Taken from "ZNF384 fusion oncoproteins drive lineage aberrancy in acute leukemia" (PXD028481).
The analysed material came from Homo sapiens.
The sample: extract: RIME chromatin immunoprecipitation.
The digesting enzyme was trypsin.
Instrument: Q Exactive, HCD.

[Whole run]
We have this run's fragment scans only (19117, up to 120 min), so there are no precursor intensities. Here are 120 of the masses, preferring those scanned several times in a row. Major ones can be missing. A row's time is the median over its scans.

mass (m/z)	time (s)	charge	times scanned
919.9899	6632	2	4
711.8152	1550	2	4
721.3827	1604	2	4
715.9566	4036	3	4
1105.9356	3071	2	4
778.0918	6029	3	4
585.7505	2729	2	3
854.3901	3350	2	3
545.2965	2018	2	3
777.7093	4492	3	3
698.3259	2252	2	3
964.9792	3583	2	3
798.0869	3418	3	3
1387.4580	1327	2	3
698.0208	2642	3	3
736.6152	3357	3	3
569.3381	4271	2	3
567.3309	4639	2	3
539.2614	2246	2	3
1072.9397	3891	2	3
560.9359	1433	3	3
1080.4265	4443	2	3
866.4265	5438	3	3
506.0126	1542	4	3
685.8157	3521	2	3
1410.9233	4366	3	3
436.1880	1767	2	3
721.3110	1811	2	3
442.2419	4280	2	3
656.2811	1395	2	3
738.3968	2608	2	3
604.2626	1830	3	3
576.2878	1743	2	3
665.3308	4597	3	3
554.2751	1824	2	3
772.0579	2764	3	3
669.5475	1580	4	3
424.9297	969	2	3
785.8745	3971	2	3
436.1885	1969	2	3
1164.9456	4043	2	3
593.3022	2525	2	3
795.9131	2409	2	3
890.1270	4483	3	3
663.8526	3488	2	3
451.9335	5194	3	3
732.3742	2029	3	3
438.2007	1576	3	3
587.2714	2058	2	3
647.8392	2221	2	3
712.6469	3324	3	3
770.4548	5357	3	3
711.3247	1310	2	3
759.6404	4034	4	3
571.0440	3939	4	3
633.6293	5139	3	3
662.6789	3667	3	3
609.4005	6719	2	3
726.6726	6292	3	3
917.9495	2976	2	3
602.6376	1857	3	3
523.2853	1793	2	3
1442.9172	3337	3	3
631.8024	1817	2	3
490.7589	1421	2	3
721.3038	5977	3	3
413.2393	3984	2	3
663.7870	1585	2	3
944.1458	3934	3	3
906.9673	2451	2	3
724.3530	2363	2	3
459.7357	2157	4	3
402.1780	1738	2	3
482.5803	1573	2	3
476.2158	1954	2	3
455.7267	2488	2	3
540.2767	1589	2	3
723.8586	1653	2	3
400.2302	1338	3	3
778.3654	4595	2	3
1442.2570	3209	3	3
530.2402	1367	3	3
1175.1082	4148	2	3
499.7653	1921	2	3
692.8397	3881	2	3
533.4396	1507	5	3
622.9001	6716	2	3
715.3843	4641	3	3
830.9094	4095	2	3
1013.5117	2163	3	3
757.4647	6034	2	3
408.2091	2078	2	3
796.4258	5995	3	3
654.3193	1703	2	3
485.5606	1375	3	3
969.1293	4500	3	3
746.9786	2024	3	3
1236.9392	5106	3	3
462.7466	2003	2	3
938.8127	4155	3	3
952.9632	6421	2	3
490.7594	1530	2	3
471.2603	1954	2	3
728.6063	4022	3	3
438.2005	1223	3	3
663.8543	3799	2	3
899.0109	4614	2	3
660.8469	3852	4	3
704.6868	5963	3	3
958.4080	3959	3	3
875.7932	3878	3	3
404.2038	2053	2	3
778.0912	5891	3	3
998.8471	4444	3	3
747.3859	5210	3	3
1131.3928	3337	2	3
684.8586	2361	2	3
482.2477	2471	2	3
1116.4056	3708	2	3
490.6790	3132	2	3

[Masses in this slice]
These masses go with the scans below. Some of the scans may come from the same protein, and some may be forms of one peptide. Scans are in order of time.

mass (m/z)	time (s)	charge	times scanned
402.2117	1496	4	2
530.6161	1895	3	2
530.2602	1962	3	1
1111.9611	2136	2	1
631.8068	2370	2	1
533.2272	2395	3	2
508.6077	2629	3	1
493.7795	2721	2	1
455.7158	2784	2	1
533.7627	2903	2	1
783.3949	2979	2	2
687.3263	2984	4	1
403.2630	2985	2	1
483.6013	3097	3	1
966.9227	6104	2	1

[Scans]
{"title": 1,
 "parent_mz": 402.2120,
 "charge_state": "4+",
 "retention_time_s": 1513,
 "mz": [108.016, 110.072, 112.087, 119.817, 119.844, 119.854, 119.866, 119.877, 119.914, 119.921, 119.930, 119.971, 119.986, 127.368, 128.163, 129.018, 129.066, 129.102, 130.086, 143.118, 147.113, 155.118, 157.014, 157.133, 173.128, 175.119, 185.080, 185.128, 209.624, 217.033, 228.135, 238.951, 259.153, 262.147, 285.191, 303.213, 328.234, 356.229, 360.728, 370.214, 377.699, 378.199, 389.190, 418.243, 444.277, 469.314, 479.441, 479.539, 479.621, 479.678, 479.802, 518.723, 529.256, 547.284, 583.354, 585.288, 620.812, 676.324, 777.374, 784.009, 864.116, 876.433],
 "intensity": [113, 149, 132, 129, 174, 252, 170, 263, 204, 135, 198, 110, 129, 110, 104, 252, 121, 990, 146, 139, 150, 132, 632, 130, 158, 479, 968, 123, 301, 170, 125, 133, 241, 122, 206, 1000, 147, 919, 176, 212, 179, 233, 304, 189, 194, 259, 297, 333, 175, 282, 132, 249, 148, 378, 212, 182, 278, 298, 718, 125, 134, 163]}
First choice: KGVAINM(+15.99)VTEEDKR
Confidence in the match: 99%
From: Eukaryotic initiation factor 4A-I (EIF4A1, P60842)
Ions assigned:
immonium R-NH3: 112.09
y1+: 175.12
y3++: 209.62
internal GVA: 228.14
b3+: 285.19
y2+: 303.21
a4+: 328.23
b4+: 356.23
y6++: 389.19
y3+: 418.24
b5+: 469.31
y4+: 547.28
b6+: 583.35
y5+: 676.32
y6+: 777.37
y7+: 876.43

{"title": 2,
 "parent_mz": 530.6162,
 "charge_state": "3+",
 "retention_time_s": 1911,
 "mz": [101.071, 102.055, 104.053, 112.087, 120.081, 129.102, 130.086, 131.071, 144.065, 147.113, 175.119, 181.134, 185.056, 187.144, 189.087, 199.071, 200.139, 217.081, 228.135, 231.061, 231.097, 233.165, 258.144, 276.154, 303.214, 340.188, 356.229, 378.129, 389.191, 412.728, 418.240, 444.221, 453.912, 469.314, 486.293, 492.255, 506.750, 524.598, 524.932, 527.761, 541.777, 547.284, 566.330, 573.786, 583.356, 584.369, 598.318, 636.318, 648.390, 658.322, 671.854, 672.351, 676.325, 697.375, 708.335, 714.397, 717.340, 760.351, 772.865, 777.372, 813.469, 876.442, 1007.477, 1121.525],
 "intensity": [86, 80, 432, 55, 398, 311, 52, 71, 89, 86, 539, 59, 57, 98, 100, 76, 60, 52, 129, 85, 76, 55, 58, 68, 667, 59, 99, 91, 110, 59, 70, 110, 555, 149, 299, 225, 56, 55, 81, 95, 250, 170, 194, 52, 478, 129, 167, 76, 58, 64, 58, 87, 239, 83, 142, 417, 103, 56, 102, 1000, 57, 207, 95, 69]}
Relative to scan 1, this peptide measures about 15.99 Da lighter. Recurring here: that scan's y1+, y2+, y3+, y4+, y5+, y6+, y6++ and y7+.
First choice: KGVAINMVTEEDKR
Confidence in the match: 99%
From: Eukaryotic initiation factor 4A-I (EIF4A1, P60842)
Ions assigned:
immonium E: 102.06
immonium M: 104.05
immonium R-NH3: 112.09
y1+: 175.12
internal IN-CO: 200.14
internal IN: 228.14
internal TE: 231.10
y2+: 303.21
b4+: 356.23
y6++: 389.19
y3+: 418.24
b5+: 469.31
y4+: 547.28
b6-NH3+: 566.33
b6+: 583.36
y5+: 676.33
b7-NH3+: 697.38
b7+: 714.40
y6-NH3+: 760.35
y6+: 777.37
b8+: 813.47
y7+: 876.44
y8+: 1007.48
y9+: 1121.53

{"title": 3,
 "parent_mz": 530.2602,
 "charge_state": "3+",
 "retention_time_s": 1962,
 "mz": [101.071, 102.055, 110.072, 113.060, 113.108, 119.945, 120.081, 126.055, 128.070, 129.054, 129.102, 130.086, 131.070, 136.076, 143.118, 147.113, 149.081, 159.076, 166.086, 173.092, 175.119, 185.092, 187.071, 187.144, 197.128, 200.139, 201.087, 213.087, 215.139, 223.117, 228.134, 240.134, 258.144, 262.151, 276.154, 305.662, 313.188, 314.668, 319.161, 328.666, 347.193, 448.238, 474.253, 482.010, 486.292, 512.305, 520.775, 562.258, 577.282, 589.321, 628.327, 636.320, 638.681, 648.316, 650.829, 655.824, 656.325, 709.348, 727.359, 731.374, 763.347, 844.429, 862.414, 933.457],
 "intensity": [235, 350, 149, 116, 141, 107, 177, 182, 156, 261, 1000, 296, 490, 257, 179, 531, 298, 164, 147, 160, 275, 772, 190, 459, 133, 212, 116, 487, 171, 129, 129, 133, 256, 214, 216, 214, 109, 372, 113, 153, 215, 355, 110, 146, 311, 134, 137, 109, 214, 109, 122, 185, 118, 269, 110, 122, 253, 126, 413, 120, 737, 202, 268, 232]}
First choice: no peptide assigned

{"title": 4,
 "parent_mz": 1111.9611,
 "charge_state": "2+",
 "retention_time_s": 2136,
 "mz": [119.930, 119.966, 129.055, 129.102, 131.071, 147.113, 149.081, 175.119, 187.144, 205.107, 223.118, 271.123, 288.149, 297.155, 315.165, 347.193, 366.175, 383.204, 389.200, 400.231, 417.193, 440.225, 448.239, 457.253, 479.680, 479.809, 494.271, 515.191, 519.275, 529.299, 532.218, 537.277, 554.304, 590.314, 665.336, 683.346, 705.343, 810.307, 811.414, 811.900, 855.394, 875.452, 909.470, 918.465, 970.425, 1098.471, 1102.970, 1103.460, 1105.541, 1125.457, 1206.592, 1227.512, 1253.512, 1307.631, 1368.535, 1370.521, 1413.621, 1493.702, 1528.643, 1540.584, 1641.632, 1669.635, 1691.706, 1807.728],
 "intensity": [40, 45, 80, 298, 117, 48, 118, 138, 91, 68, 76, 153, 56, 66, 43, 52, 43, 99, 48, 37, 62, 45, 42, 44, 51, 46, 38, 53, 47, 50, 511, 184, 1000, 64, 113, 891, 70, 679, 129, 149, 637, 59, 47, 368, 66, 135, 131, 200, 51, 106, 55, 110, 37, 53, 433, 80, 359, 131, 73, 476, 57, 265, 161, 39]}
First choice: MREDYDSVEQDGDEPGPQR
Confidence in the match: 90%
From: RNA-binding protein 8A (RBM8A, Q9Y5S9)
Ions assigned:
y1+: 175.12
b2-NH3+: 271.12
b2+: 288.15
y3-NH3+: 383.20
a3+: 389.20
y3+: 400.23
b3+: 417.19
y4-NH3+: 440.23
y4+: 457.25
b4-NH3+: 515.19
b4+: 532.22
y5-NH3+: 537.28
y5+: 554.30
y6-H2O+: 665.34
y6+: 683.35
b6+: 810.31
y8+: 855.39
y9+: 970.43
y10+: 1098.47
precursor-H2O++: 1102.97
precursor-NH3++: 1103.46
b9+: 1125.46
y11+: 1227.51
b10+: 1253.51
b11+: 1368.54
y13+: 1413.62
y14+: 1528.64
b13+: 1540.58
a14+: 1641.63
b14+: 1669.64
y15+: 1691.71

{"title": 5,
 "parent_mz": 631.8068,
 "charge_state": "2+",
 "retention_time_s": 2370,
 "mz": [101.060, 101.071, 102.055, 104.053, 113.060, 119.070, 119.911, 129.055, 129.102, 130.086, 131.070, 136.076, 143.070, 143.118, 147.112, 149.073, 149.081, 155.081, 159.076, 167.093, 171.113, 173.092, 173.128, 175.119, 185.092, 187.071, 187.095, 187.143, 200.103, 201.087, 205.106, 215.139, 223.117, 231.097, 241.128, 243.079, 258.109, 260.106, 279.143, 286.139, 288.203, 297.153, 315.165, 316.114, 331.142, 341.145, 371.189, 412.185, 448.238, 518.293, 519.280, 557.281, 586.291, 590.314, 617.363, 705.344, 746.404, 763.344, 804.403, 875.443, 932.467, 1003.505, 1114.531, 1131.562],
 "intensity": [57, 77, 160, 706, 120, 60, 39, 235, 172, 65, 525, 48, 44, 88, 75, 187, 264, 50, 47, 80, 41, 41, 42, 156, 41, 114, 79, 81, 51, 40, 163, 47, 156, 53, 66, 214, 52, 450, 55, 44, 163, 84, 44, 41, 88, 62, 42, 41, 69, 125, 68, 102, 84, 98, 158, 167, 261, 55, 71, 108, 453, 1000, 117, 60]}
First choice: MQAGEEVTELR
Confidence in the match: 99%
From: RNA-binding protein 26 (RBM26, Q5T8P6)
Ions assigned:
immonium Q: 101.07
immonium E: 102.06
immonium M: 104.05
internal GE-CO: 159.08
y1+: 175.12
internal GE: 187.07
internal QA: 200.10
internal TE: 231.10
b2-NH3+: 243.08
internal AGE: 258.11
b2+: 260.11
y2+: 288.20
internal GEE: 316.11
b3+: 331.14
y4+: 518.29
y10-H2O++: 557.28
y5+: 617.36
y6+: 746.40
y7+: 875.44
y8+: 932.47
y9+: 1003.51
y10-NH3+: 1114.53
y10+: 1131.56

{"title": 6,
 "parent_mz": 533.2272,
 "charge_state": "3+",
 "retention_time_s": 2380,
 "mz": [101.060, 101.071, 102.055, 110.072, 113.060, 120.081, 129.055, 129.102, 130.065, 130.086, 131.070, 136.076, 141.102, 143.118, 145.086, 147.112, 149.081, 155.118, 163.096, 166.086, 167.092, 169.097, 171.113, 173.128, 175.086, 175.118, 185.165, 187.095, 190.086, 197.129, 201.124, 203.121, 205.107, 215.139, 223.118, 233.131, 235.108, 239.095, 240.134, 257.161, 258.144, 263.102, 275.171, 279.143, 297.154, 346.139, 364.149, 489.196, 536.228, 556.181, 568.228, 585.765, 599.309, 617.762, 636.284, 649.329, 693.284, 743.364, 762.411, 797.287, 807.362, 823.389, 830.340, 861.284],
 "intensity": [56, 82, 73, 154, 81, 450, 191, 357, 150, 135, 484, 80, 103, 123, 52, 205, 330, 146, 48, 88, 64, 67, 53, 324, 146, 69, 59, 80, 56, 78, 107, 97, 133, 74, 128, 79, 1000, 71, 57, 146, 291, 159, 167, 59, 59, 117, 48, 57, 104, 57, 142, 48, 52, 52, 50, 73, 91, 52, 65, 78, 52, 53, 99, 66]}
First choice: DFTVSAM(+15.99)HGDMDQK
Confidence in the match: 99%
From: Eukaryotic initiation factor 4A-I (EIF4A1, P60842)
Ions assigned:
immonium Q: 101.07
immonium H: 110.07
immonium F: 120.08
y1-H2O+: 129.10
y1-NH3+: 130.09
y1+: 147.11
a2+: 235.11
y2-H2O+: 257.16
y2-NH3+: 258.14
b2+: 263.10
y2+: 275.17
b3-H2O+: 346.14
b3+: 364.15
y8++: 489.20
y10-CH4SO++: 536.23
y10++: 568.23
y11-CH4SO++: 585.77
y11++: 617.76
y6+: 693.28
y7+: 830.34

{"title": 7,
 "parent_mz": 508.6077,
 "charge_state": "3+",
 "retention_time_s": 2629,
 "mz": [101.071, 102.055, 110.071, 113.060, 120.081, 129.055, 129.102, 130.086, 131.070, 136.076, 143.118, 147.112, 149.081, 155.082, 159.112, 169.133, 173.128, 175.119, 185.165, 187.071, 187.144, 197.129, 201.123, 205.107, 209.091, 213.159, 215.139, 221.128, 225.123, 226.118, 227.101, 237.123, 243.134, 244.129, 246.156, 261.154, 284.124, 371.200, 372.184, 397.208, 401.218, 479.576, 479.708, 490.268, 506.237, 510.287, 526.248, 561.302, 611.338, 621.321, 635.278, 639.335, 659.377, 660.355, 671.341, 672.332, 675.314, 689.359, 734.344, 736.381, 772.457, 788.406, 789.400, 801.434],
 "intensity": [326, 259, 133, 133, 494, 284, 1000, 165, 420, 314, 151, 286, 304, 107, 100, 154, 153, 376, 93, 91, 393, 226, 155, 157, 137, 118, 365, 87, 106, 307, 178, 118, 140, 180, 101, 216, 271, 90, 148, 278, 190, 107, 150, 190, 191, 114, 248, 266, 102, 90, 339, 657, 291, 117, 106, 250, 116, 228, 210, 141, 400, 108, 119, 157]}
First choice: LPGELEPVQATQNK
Confidence in the match: 99%
From: Eukaryotic translation initiation factor 3 subunit G (EIF3G, O75821)
Ions assigned:
immonium Q: 101.07
immonium E: 102.06
y1-H2O+: 129.10
y1-NH3+: 130.09
y1+: 147.11
y4-NH3++: 237.12
y2-NH3+: 244.13
y2+: 261.15
internal PGE: 284.12
y3-H2O+: 371.20
y3-NH3+: 372.18
b4+: 397.21
y4+: 490.27
b5+: 510.29
internal PGELE: 526.25
y5+: 561.30
a6+: 611.34
b6-H2O+: 621.32
b6+: 639.34
y6-H2O+: 671.34
y6-NH3+: 672.33
y6+: 689.36
b7+: 736.38

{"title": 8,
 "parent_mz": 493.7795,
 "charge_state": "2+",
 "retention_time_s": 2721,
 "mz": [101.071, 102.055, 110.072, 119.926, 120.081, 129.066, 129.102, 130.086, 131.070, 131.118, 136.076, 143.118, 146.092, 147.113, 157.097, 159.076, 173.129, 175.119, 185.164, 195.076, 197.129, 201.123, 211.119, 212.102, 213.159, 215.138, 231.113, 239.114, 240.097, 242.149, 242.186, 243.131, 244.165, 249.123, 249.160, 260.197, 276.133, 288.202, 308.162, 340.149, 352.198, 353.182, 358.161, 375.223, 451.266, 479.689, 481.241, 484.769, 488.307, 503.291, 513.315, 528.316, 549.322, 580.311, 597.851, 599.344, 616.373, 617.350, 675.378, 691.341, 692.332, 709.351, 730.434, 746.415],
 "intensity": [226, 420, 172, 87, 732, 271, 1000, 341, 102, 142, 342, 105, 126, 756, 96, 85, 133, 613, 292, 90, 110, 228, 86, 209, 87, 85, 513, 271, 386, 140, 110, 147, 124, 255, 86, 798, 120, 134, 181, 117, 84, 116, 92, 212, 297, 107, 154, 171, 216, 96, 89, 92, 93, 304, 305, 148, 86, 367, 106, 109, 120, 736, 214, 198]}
First choice: QQIELDLK
Confidence in the match: 99%
From: Eukaryotic initiation factor 4A-I (EIF4A1, P60842)
Ions assigned:
a1+: 101.07
immonium E: 102.06
y1-H2O+: 129.10
y1-NH3+: 130.09
y1+: 147.11
b2-H2O+: 239.11
b2-NH3+: 240.10
y2-H2O+: 242.19
y2+: 260.20
internal ELD-H2O: 340.15
b3-H2O+: 352.20
b3-NH3+: 353.18
internal ELD: 358.16
y3+: 375.22
b4-H2O+: 481.24
precursor-H2O++: 484.77
y4+: 488.31
y5-H2O+: 599.34
y5+: 617.35
b6-H2O+: 709.35
y6+: 730.43

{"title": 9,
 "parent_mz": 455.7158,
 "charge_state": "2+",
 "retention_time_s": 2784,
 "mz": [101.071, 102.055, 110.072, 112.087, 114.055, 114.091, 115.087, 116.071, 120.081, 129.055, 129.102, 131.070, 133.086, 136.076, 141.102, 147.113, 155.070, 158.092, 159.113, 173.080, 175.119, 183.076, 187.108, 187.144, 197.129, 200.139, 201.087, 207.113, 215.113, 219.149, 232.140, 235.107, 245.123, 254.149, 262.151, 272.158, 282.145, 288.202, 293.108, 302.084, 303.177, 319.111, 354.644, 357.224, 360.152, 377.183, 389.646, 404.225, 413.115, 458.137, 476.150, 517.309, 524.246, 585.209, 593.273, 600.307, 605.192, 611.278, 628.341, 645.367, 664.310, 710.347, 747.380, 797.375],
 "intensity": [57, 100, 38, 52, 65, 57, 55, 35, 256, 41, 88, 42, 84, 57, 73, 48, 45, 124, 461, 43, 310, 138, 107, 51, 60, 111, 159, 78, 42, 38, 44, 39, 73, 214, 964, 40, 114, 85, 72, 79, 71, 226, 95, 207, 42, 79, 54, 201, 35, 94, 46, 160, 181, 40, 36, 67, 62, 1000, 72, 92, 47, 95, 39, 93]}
First choice: EAVSM(+15.99)ETK
Confidence in the match: 95%
From: Ubiquitin carboxyl-terminal hydrolase 31 (USP31, Q70CQ4)
Ions assigned:
a1+: 102.06
y1-H2O+: 129.10
y1+: 147.11
b2-H2O+: 183.08
b2+: 201.09
a3+: 272.16
b3-H2O+: 282.15
y4+: 524.25
y5-H2O+: 593.27
y5+: 611.28
y6+: 710.35

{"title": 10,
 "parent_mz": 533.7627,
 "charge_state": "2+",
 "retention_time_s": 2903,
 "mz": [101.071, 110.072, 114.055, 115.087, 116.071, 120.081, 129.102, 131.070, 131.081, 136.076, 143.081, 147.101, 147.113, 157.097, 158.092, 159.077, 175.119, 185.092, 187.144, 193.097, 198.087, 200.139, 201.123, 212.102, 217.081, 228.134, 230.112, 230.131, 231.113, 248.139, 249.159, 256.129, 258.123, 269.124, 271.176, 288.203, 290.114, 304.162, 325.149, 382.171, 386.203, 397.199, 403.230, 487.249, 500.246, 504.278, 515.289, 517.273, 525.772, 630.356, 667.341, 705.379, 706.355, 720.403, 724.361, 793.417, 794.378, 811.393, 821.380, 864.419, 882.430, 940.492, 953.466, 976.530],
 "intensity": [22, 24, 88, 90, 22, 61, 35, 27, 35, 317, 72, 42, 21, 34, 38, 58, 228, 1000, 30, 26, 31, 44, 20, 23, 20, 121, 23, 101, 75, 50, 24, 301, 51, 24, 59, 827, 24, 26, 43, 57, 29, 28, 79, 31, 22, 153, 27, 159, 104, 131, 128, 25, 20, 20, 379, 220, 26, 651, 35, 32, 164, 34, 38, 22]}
First choice: (+42.01)-AAASGYTDLR
Confidence in the match: 99%
From: RNA demethylase ALKBH5 (ALKBH5, Q6P6C2)
Ions assigned:
b1+: 114.06
internal AA-CO: 115.09
internal AS-CO: 131.08
immonium Y: 136.08
internal AA: 143.08
a2+: 157.10
y1-NH3+: 158.09
internal AS: 159.08
y1+: 175.12
b2+: 185.09
internal AAS-H2O: 212.10
internal TD: 217.08
a3+: 228.13
internal AAS: 230.11
b3+: 256.13
y2-NH3+: 271.18
y2+: 288.20
b4-H2O+: 325.15
b5-H2O+: 382.17
y3-NH3+: 386.20
y7-H2O++: 397.20
y3+: 403.23
y4-NH3+: 487.25
y4+: 504.28
y5+: 667.34
y6-H2O+: 706.36
y6+: 724.36
y7+: 811.39
y8-H2O+: 864.42
y8+: 882.43
y9+: 953.47

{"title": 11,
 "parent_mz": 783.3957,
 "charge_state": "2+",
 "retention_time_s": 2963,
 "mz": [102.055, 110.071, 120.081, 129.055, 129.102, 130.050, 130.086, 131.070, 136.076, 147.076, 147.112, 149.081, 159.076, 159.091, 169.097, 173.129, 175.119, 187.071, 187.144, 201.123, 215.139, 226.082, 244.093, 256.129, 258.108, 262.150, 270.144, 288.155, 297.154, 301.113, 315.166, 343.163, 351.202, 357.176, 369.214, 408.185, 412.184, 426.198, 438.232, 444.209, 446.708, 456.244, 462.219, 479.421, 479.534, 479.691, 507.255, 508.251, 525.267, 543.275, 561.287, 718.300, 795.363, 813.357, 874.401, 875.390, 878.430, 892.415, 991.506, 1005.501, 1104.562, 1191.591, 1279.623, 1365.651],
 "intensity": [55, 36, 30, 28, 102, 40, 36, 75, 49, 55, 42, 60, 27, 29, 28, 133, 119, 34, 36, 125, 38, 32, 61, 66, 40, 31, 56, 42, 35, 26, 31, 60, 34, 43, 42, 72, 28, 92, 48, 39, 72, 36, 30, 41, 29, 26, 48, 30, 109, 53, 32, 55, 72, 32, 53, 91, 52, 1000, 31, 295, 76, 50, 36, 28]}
First choice: SLSSSVLPPSYASDR
Confidence in the match: 99%
From: RNA demethylase ALKBH5 (ALKBH5, Q6P6C2)
Ions assigned:
immonium Y: 136.08
internal AS: 159.08
a2+: 173.13
y1+: 175.12
b2+: 201.12
b3-H2O+: 270.14
b3+: 288.16
b4-H2O+: 357.18
b5-H2O+: 444.21
y8++: 446.71
b5+: 462.22
b6-H2O+: 543.28
b6+: 561.29
y7+: 795.36
y8-H2O+: 874.40
y8-NH3+: 875.39
y8+: 892.42
y9+: 1005.50
y10+: 1104.56
y11+: 1191.59
y13+: 1365.65

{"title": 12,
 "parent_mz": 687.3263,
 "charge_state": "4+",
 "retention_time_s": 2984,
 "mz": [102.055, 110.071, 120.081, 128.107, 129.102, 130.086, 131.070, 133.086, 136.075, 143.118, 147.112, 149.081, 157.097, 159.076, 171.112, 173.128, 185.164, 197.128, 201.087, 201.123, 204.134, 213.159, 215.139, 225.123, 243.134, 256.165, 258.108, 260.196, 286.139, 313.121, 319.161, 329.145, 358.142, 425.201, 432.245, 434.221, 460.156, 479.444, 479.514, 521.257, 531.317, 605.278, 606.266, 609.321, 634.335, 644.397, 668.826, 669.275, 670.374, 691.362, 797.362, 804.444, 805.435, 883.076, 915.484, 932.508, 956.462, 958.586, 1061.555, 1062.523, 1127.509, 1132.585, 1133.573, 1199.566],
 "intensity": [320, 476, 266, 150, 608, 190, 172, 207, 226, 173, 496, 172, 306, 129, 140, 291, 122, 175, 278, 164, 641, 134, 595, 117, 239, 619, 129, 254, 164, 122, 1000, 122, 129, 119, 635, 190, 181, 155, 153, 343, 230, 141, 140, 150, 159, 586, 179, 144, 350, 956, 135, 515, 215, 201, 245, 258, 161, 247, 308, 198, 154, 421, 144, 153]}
First choice: VTGVHEEATEEDIHDKFAEYGEIK
Confidence in the match: 90%
From: RNA-binding protein 8A (RBM8A, Q9Y5S9)
Ions assigned:
immonium E: 102.06
immonium H: 110.07
immonium F: 120.08
y1-H2O+: 129.10
y1-NH3+: 130.09
immonium Y: 136.08
y1+: 147.11
a2+: 173.13
b2+: 201.12
y2+: 260.20
y5+: 609.32
y11++: 668.83
y20+++: 797.36
y23+++: 883.08
y8+: 956.46

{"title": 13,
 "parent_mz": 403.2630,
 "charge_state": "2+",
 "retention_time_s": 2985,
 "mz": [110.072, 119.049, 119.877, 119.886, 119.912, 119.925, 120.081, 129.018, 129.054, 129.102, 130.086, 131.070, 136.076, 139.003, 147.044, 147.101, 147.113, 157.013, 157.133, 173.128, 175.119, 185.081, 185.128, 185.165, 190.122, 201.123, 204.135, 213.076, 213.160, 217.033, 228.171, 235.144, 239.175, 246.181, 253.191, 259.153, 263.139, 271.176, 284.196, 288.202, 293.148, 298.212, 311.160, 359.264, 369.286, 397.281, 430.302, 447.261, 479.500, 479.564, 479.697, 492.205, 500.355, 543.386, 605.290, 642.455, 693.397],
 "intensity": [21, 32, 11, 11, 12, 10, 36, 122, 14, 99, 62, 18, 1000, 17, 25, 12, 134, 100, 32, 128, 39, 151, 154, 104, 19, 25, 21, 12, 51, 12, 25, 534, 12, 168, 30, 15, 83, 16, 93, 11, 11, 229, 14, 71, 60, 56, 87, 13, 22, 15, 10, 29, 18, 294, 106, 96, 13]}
First choice: YVLALVK
Confidence in the match: 99%
From: RNA-binding protein 26 (RBM26, Q5T8P6)
Ions assigned:
y1-H2O+: 129.10
y1-NH3+: 130.09
immonium Y: 136.08
y1+: 147.11
internal LA-CO: 157.13
internal LA: 185.13
internal VL-CO: 185.17
internal VL: 213.16
y2-H2O+: 228.17
a2+: 235.14
y2+: 246.18
b2+: 263.14
internal VLA: 284.20
internal LAL: 298.21
y3+: 359.26
internal VLAL: 397.28
y4+: 430.30
b4+: 447.26
y5+: 543.39
y6+: 642.46

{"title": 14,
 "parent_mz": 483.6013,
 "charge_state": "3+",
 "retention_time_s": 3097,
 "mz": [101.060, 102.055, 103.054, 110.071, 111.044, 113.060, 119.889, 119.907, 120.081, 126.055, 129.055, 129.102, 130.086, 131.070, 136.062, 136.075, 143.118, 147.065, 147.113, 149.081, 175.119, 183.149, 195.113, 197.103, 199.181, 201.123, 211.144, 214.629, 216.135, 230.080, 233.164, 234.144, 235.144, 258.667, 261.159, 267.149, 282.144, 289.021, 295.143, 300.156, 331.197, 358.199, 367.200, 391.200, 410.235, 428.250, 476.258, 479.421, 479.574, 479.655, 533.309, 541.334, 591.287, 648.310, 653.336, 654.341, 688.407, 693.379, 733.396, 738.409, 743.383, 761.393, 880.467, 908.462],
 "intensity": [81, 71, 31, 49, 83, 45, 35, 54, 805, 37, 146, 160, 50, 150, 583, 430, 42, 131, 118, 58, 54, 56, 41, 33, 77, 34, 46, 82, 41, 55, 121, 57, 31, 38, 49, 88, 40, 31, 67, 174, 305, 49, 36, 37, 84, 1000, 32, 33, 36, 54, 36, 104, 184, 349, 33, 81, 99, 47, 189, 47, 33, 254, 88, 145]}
First choice: GRYVDGLFLPPSK
Confidence in the match: 99%
From: Zinc finger CCCH domain-containing protein 11A (ZC3H11A, O75152) (or a close relative)
Ions assigned:
immonium F: 120.08
y1-H2O+: 129.10
y1-NH3+: 130.09
immonium Y: 136.08
y1+: 147.11
internal LP-CO: 183.15
internal PP: 195.11
b2-NH3+: 197.10
internal LP: 211.14
y4++: 214.63
y2-H2O+: 216.14
internal LF-CO: 233.16
y2+: 234.14
internal LF: 261.16
internal PPS: 282.14
y3+: 331.20
y4-H2O+: 410.24
y4+: 428.25
b4+: 476.26
y5+: 541.33
b5+: 591.29
b6+: 648.31
y6+: 688.41
a7+: 733.40
b7-H2O+: 743.38
b7+: 761.39
a8+: 880.47
b8+: 908.46

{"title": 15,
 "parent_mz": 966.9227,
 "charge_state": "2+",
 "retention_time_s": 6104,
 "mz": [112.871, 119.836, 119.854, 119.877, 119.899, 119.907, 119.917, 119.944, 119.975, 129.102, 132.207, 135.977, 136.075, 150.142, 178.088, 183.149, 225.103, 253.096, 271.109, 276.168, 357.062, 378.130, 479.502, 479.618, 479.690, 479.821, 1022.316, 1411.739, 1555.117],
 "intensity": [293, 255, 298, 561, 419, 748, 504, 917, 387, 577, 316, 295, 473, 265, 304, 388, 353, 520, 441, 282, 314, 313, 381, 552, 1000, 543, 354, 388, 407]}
First choice: not identified

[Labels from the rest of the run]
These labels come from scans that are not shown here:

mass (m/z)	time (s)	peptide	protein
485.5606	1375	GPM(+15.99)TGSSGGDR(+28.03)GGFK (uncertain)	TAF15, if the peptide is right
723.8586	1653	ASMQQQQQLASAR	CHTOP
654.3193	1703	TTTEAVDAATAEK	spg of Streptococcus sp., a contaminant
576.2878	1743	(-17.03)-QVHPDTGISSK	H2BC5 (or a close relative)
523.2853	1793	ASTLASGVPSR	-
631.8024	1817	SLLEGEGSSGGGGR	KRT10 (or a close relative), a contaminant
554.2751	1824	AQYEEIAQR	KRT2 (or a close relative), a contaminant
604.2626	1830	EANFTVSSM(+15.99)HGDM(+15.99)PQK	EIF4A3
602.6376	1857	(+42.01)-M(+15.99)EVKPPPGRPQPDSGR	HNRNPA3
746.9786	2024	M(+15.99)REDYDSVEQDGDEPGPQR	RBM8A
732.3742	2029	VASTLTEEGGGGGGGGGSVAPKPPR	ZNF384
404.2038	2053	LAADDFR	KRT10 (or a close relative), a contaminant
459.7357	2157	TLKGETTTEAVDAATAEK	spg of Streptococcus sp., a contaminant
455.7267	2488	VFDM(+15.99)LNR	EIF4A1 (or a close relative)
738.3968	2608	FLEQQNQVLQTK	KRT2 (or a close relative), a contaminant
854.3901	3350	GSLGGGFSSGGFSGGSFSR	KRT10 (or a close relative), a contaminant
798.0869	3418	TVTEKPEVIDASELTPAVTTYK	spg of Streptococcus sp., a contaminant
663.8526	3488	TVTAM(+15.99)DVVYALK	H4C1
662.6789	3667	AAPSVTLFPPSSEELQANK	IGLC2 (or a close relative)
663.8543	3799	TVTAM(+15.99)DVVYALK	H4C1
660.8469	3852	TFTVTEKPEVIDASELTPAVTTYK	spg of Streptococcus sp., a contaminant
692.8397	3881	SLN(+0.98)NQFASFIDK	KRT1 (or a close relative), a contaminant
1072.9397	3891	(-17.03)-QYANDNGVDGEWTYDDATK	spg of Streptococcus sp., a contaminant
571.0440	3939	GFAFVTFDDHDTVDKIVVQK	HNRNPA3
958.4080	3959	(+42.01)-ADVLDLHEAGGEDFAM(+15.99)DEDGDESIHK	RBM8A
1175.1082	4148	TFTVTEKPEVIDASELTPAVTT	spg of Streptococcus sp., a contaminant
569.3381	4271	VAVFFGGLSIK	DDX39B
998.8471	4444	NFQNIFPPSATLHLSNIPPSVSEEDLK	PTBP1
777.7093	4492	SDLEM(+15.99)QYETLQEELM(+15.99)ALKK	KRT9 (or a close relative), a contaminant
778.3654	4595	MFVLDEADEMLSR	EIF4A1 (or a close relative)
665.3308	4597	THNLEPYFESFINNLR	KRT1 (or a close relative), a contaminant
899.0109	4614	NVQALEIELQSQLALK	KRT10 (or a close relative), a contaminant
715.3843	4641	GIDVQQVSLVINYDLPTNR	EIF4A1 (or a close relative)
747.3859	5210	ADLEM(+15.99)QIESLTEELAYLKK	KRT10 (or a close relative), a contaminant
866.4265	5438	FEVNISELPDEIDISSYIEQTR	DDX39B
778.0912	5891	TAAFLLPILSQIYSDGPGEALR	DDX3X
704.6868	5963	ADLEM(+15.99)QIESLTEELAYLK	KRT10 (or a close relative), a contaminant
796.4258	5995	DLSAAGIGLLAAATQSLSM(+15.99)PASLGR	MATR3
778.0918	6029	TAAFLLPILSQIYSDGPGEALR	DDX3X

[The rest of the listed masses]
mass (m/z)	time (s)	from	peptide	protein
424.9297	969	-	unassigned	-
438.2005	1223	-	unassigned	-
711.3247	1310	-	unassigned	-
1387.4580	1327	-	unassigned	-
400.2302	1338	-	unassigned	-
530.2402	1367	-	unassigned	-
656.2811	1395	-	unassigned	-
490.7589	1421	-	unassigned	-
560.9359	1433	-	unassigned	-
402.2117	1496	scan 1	KGVAINM(+15.99)VTEEDKR	EIF4A1
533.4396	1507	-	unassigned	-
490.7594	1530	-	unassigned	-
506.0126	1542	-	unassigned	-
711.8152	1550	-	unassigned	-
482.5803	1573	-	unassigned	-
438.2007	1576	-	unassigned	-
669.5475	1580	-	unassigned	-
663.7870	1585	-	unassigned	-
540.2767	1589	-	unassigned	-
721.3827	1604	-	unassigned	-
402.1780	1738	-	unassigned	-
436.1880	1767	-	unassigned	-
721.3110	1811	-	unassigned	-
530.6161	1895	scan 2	KGVAINMVTEEDKR	EIF4A1
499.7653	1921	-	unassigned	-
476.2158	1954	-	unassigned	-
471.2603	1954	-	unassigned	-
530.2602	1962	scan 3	unassigned	-
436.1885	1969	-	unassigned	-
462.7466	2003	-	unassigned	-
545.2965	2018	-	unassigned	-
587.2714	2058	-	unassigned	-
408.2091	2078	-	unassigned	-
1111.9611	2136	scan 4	MREDYDSVEQDGDEPGPQR	RBM8A
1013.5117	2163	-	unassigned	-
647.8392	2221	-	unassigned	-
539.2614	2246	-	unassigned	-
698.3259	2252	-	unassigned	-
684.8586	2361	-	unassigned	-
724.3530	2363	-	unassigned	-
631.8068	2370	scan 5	MQAGEEVTELR	RBM26
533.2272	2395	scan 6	DFTVSAM(+15.99)HGDMDQK	EIF4A1
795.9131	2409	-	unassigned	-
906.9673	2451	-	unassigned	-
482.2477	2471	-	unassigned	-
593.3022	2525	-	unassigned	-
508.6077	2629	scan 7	LPGELEPVQATQNK	EIF3G
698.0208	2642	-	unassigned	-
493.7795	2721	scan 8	QQIELDLK	EIF4A1
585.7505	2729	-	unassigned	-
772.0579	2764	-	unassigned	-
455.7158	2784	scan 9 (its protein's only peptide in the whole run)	EAVSM(+15.99)ETK	USP31 (rests on one peptide)
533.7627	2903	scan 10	(+42.01)-AAASGYTDLR	ALKBH5
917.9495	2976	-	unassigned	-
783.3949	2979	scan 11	SLSSSVLPPSYASDR	ALKBH5
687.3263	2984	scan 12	VTGVHEEATEEDIHDKFAEYGEIK	RBM8A
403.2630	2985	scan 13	YVLALVK	RBM26
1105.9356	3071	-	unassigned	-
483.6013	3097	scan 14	GRYVDGLFLPPSK	ZC3H11A (or a close relative)
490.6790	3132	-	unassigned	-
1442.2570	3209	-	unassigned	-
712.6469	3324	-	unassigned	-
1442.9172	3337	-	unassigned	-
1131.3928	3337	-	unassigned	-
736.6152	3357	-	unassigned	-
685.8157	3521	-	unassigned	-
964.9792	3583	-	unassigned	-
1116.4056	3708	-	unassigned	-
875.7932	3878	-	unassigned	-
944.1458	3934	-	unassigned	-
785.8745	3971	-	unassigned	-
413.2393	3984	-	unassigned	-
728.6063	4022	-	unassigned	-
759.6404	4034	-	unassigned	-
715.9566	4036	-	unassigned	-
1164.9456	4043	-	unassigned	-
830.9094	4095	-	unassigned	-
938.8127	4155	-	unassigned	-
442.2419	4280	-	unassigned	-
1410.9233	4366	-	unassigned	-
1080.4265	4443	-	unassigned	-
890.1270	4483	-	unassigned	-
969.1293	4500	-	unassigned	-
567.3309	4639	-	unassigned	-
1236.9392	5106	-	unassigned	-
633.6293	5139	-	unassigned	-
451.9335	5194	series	probably an ethoxylated polymer, in a series with steps of C2H4O	-
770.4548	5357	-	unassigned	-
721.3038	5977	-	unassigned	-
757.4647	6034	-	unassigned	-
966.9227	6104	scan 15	unassigned	-
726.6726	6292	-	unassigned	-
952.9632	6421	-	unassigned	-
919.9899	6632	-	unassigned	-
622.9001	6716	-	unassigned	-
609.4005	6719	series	probably an ethoxylated polymer, in a series with steps of C2H4O	-

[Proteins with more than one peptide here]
- Scans 1, 2, 6 and 8: 3 peptides of Eukaryotic initiation factor 4A-I (EIF4A1, P60842). These scans cover residues 92-99, 296-309 and 369-382 of its 406 residues.
- Scans 4 and 12: 2 peptides of RNA-binding protein 8A (RBM8A, Q9Y5S9). These scans cover residues 50-68 and 77-100 of its 174 residues.
- Scans 5 and 13: 2 peptides of RNA-binding protein 26 (RBM26, Q5T8P6). These scans cover residues 35-41 and 825-835 of its 1007 residues.
- Scans 10 and 11: 2 peptides of RNA demethylase ALKBH5 (ALKBH5, Q6P6C2). These scans cover residues 2-11 and 296-310 of its 394 residues.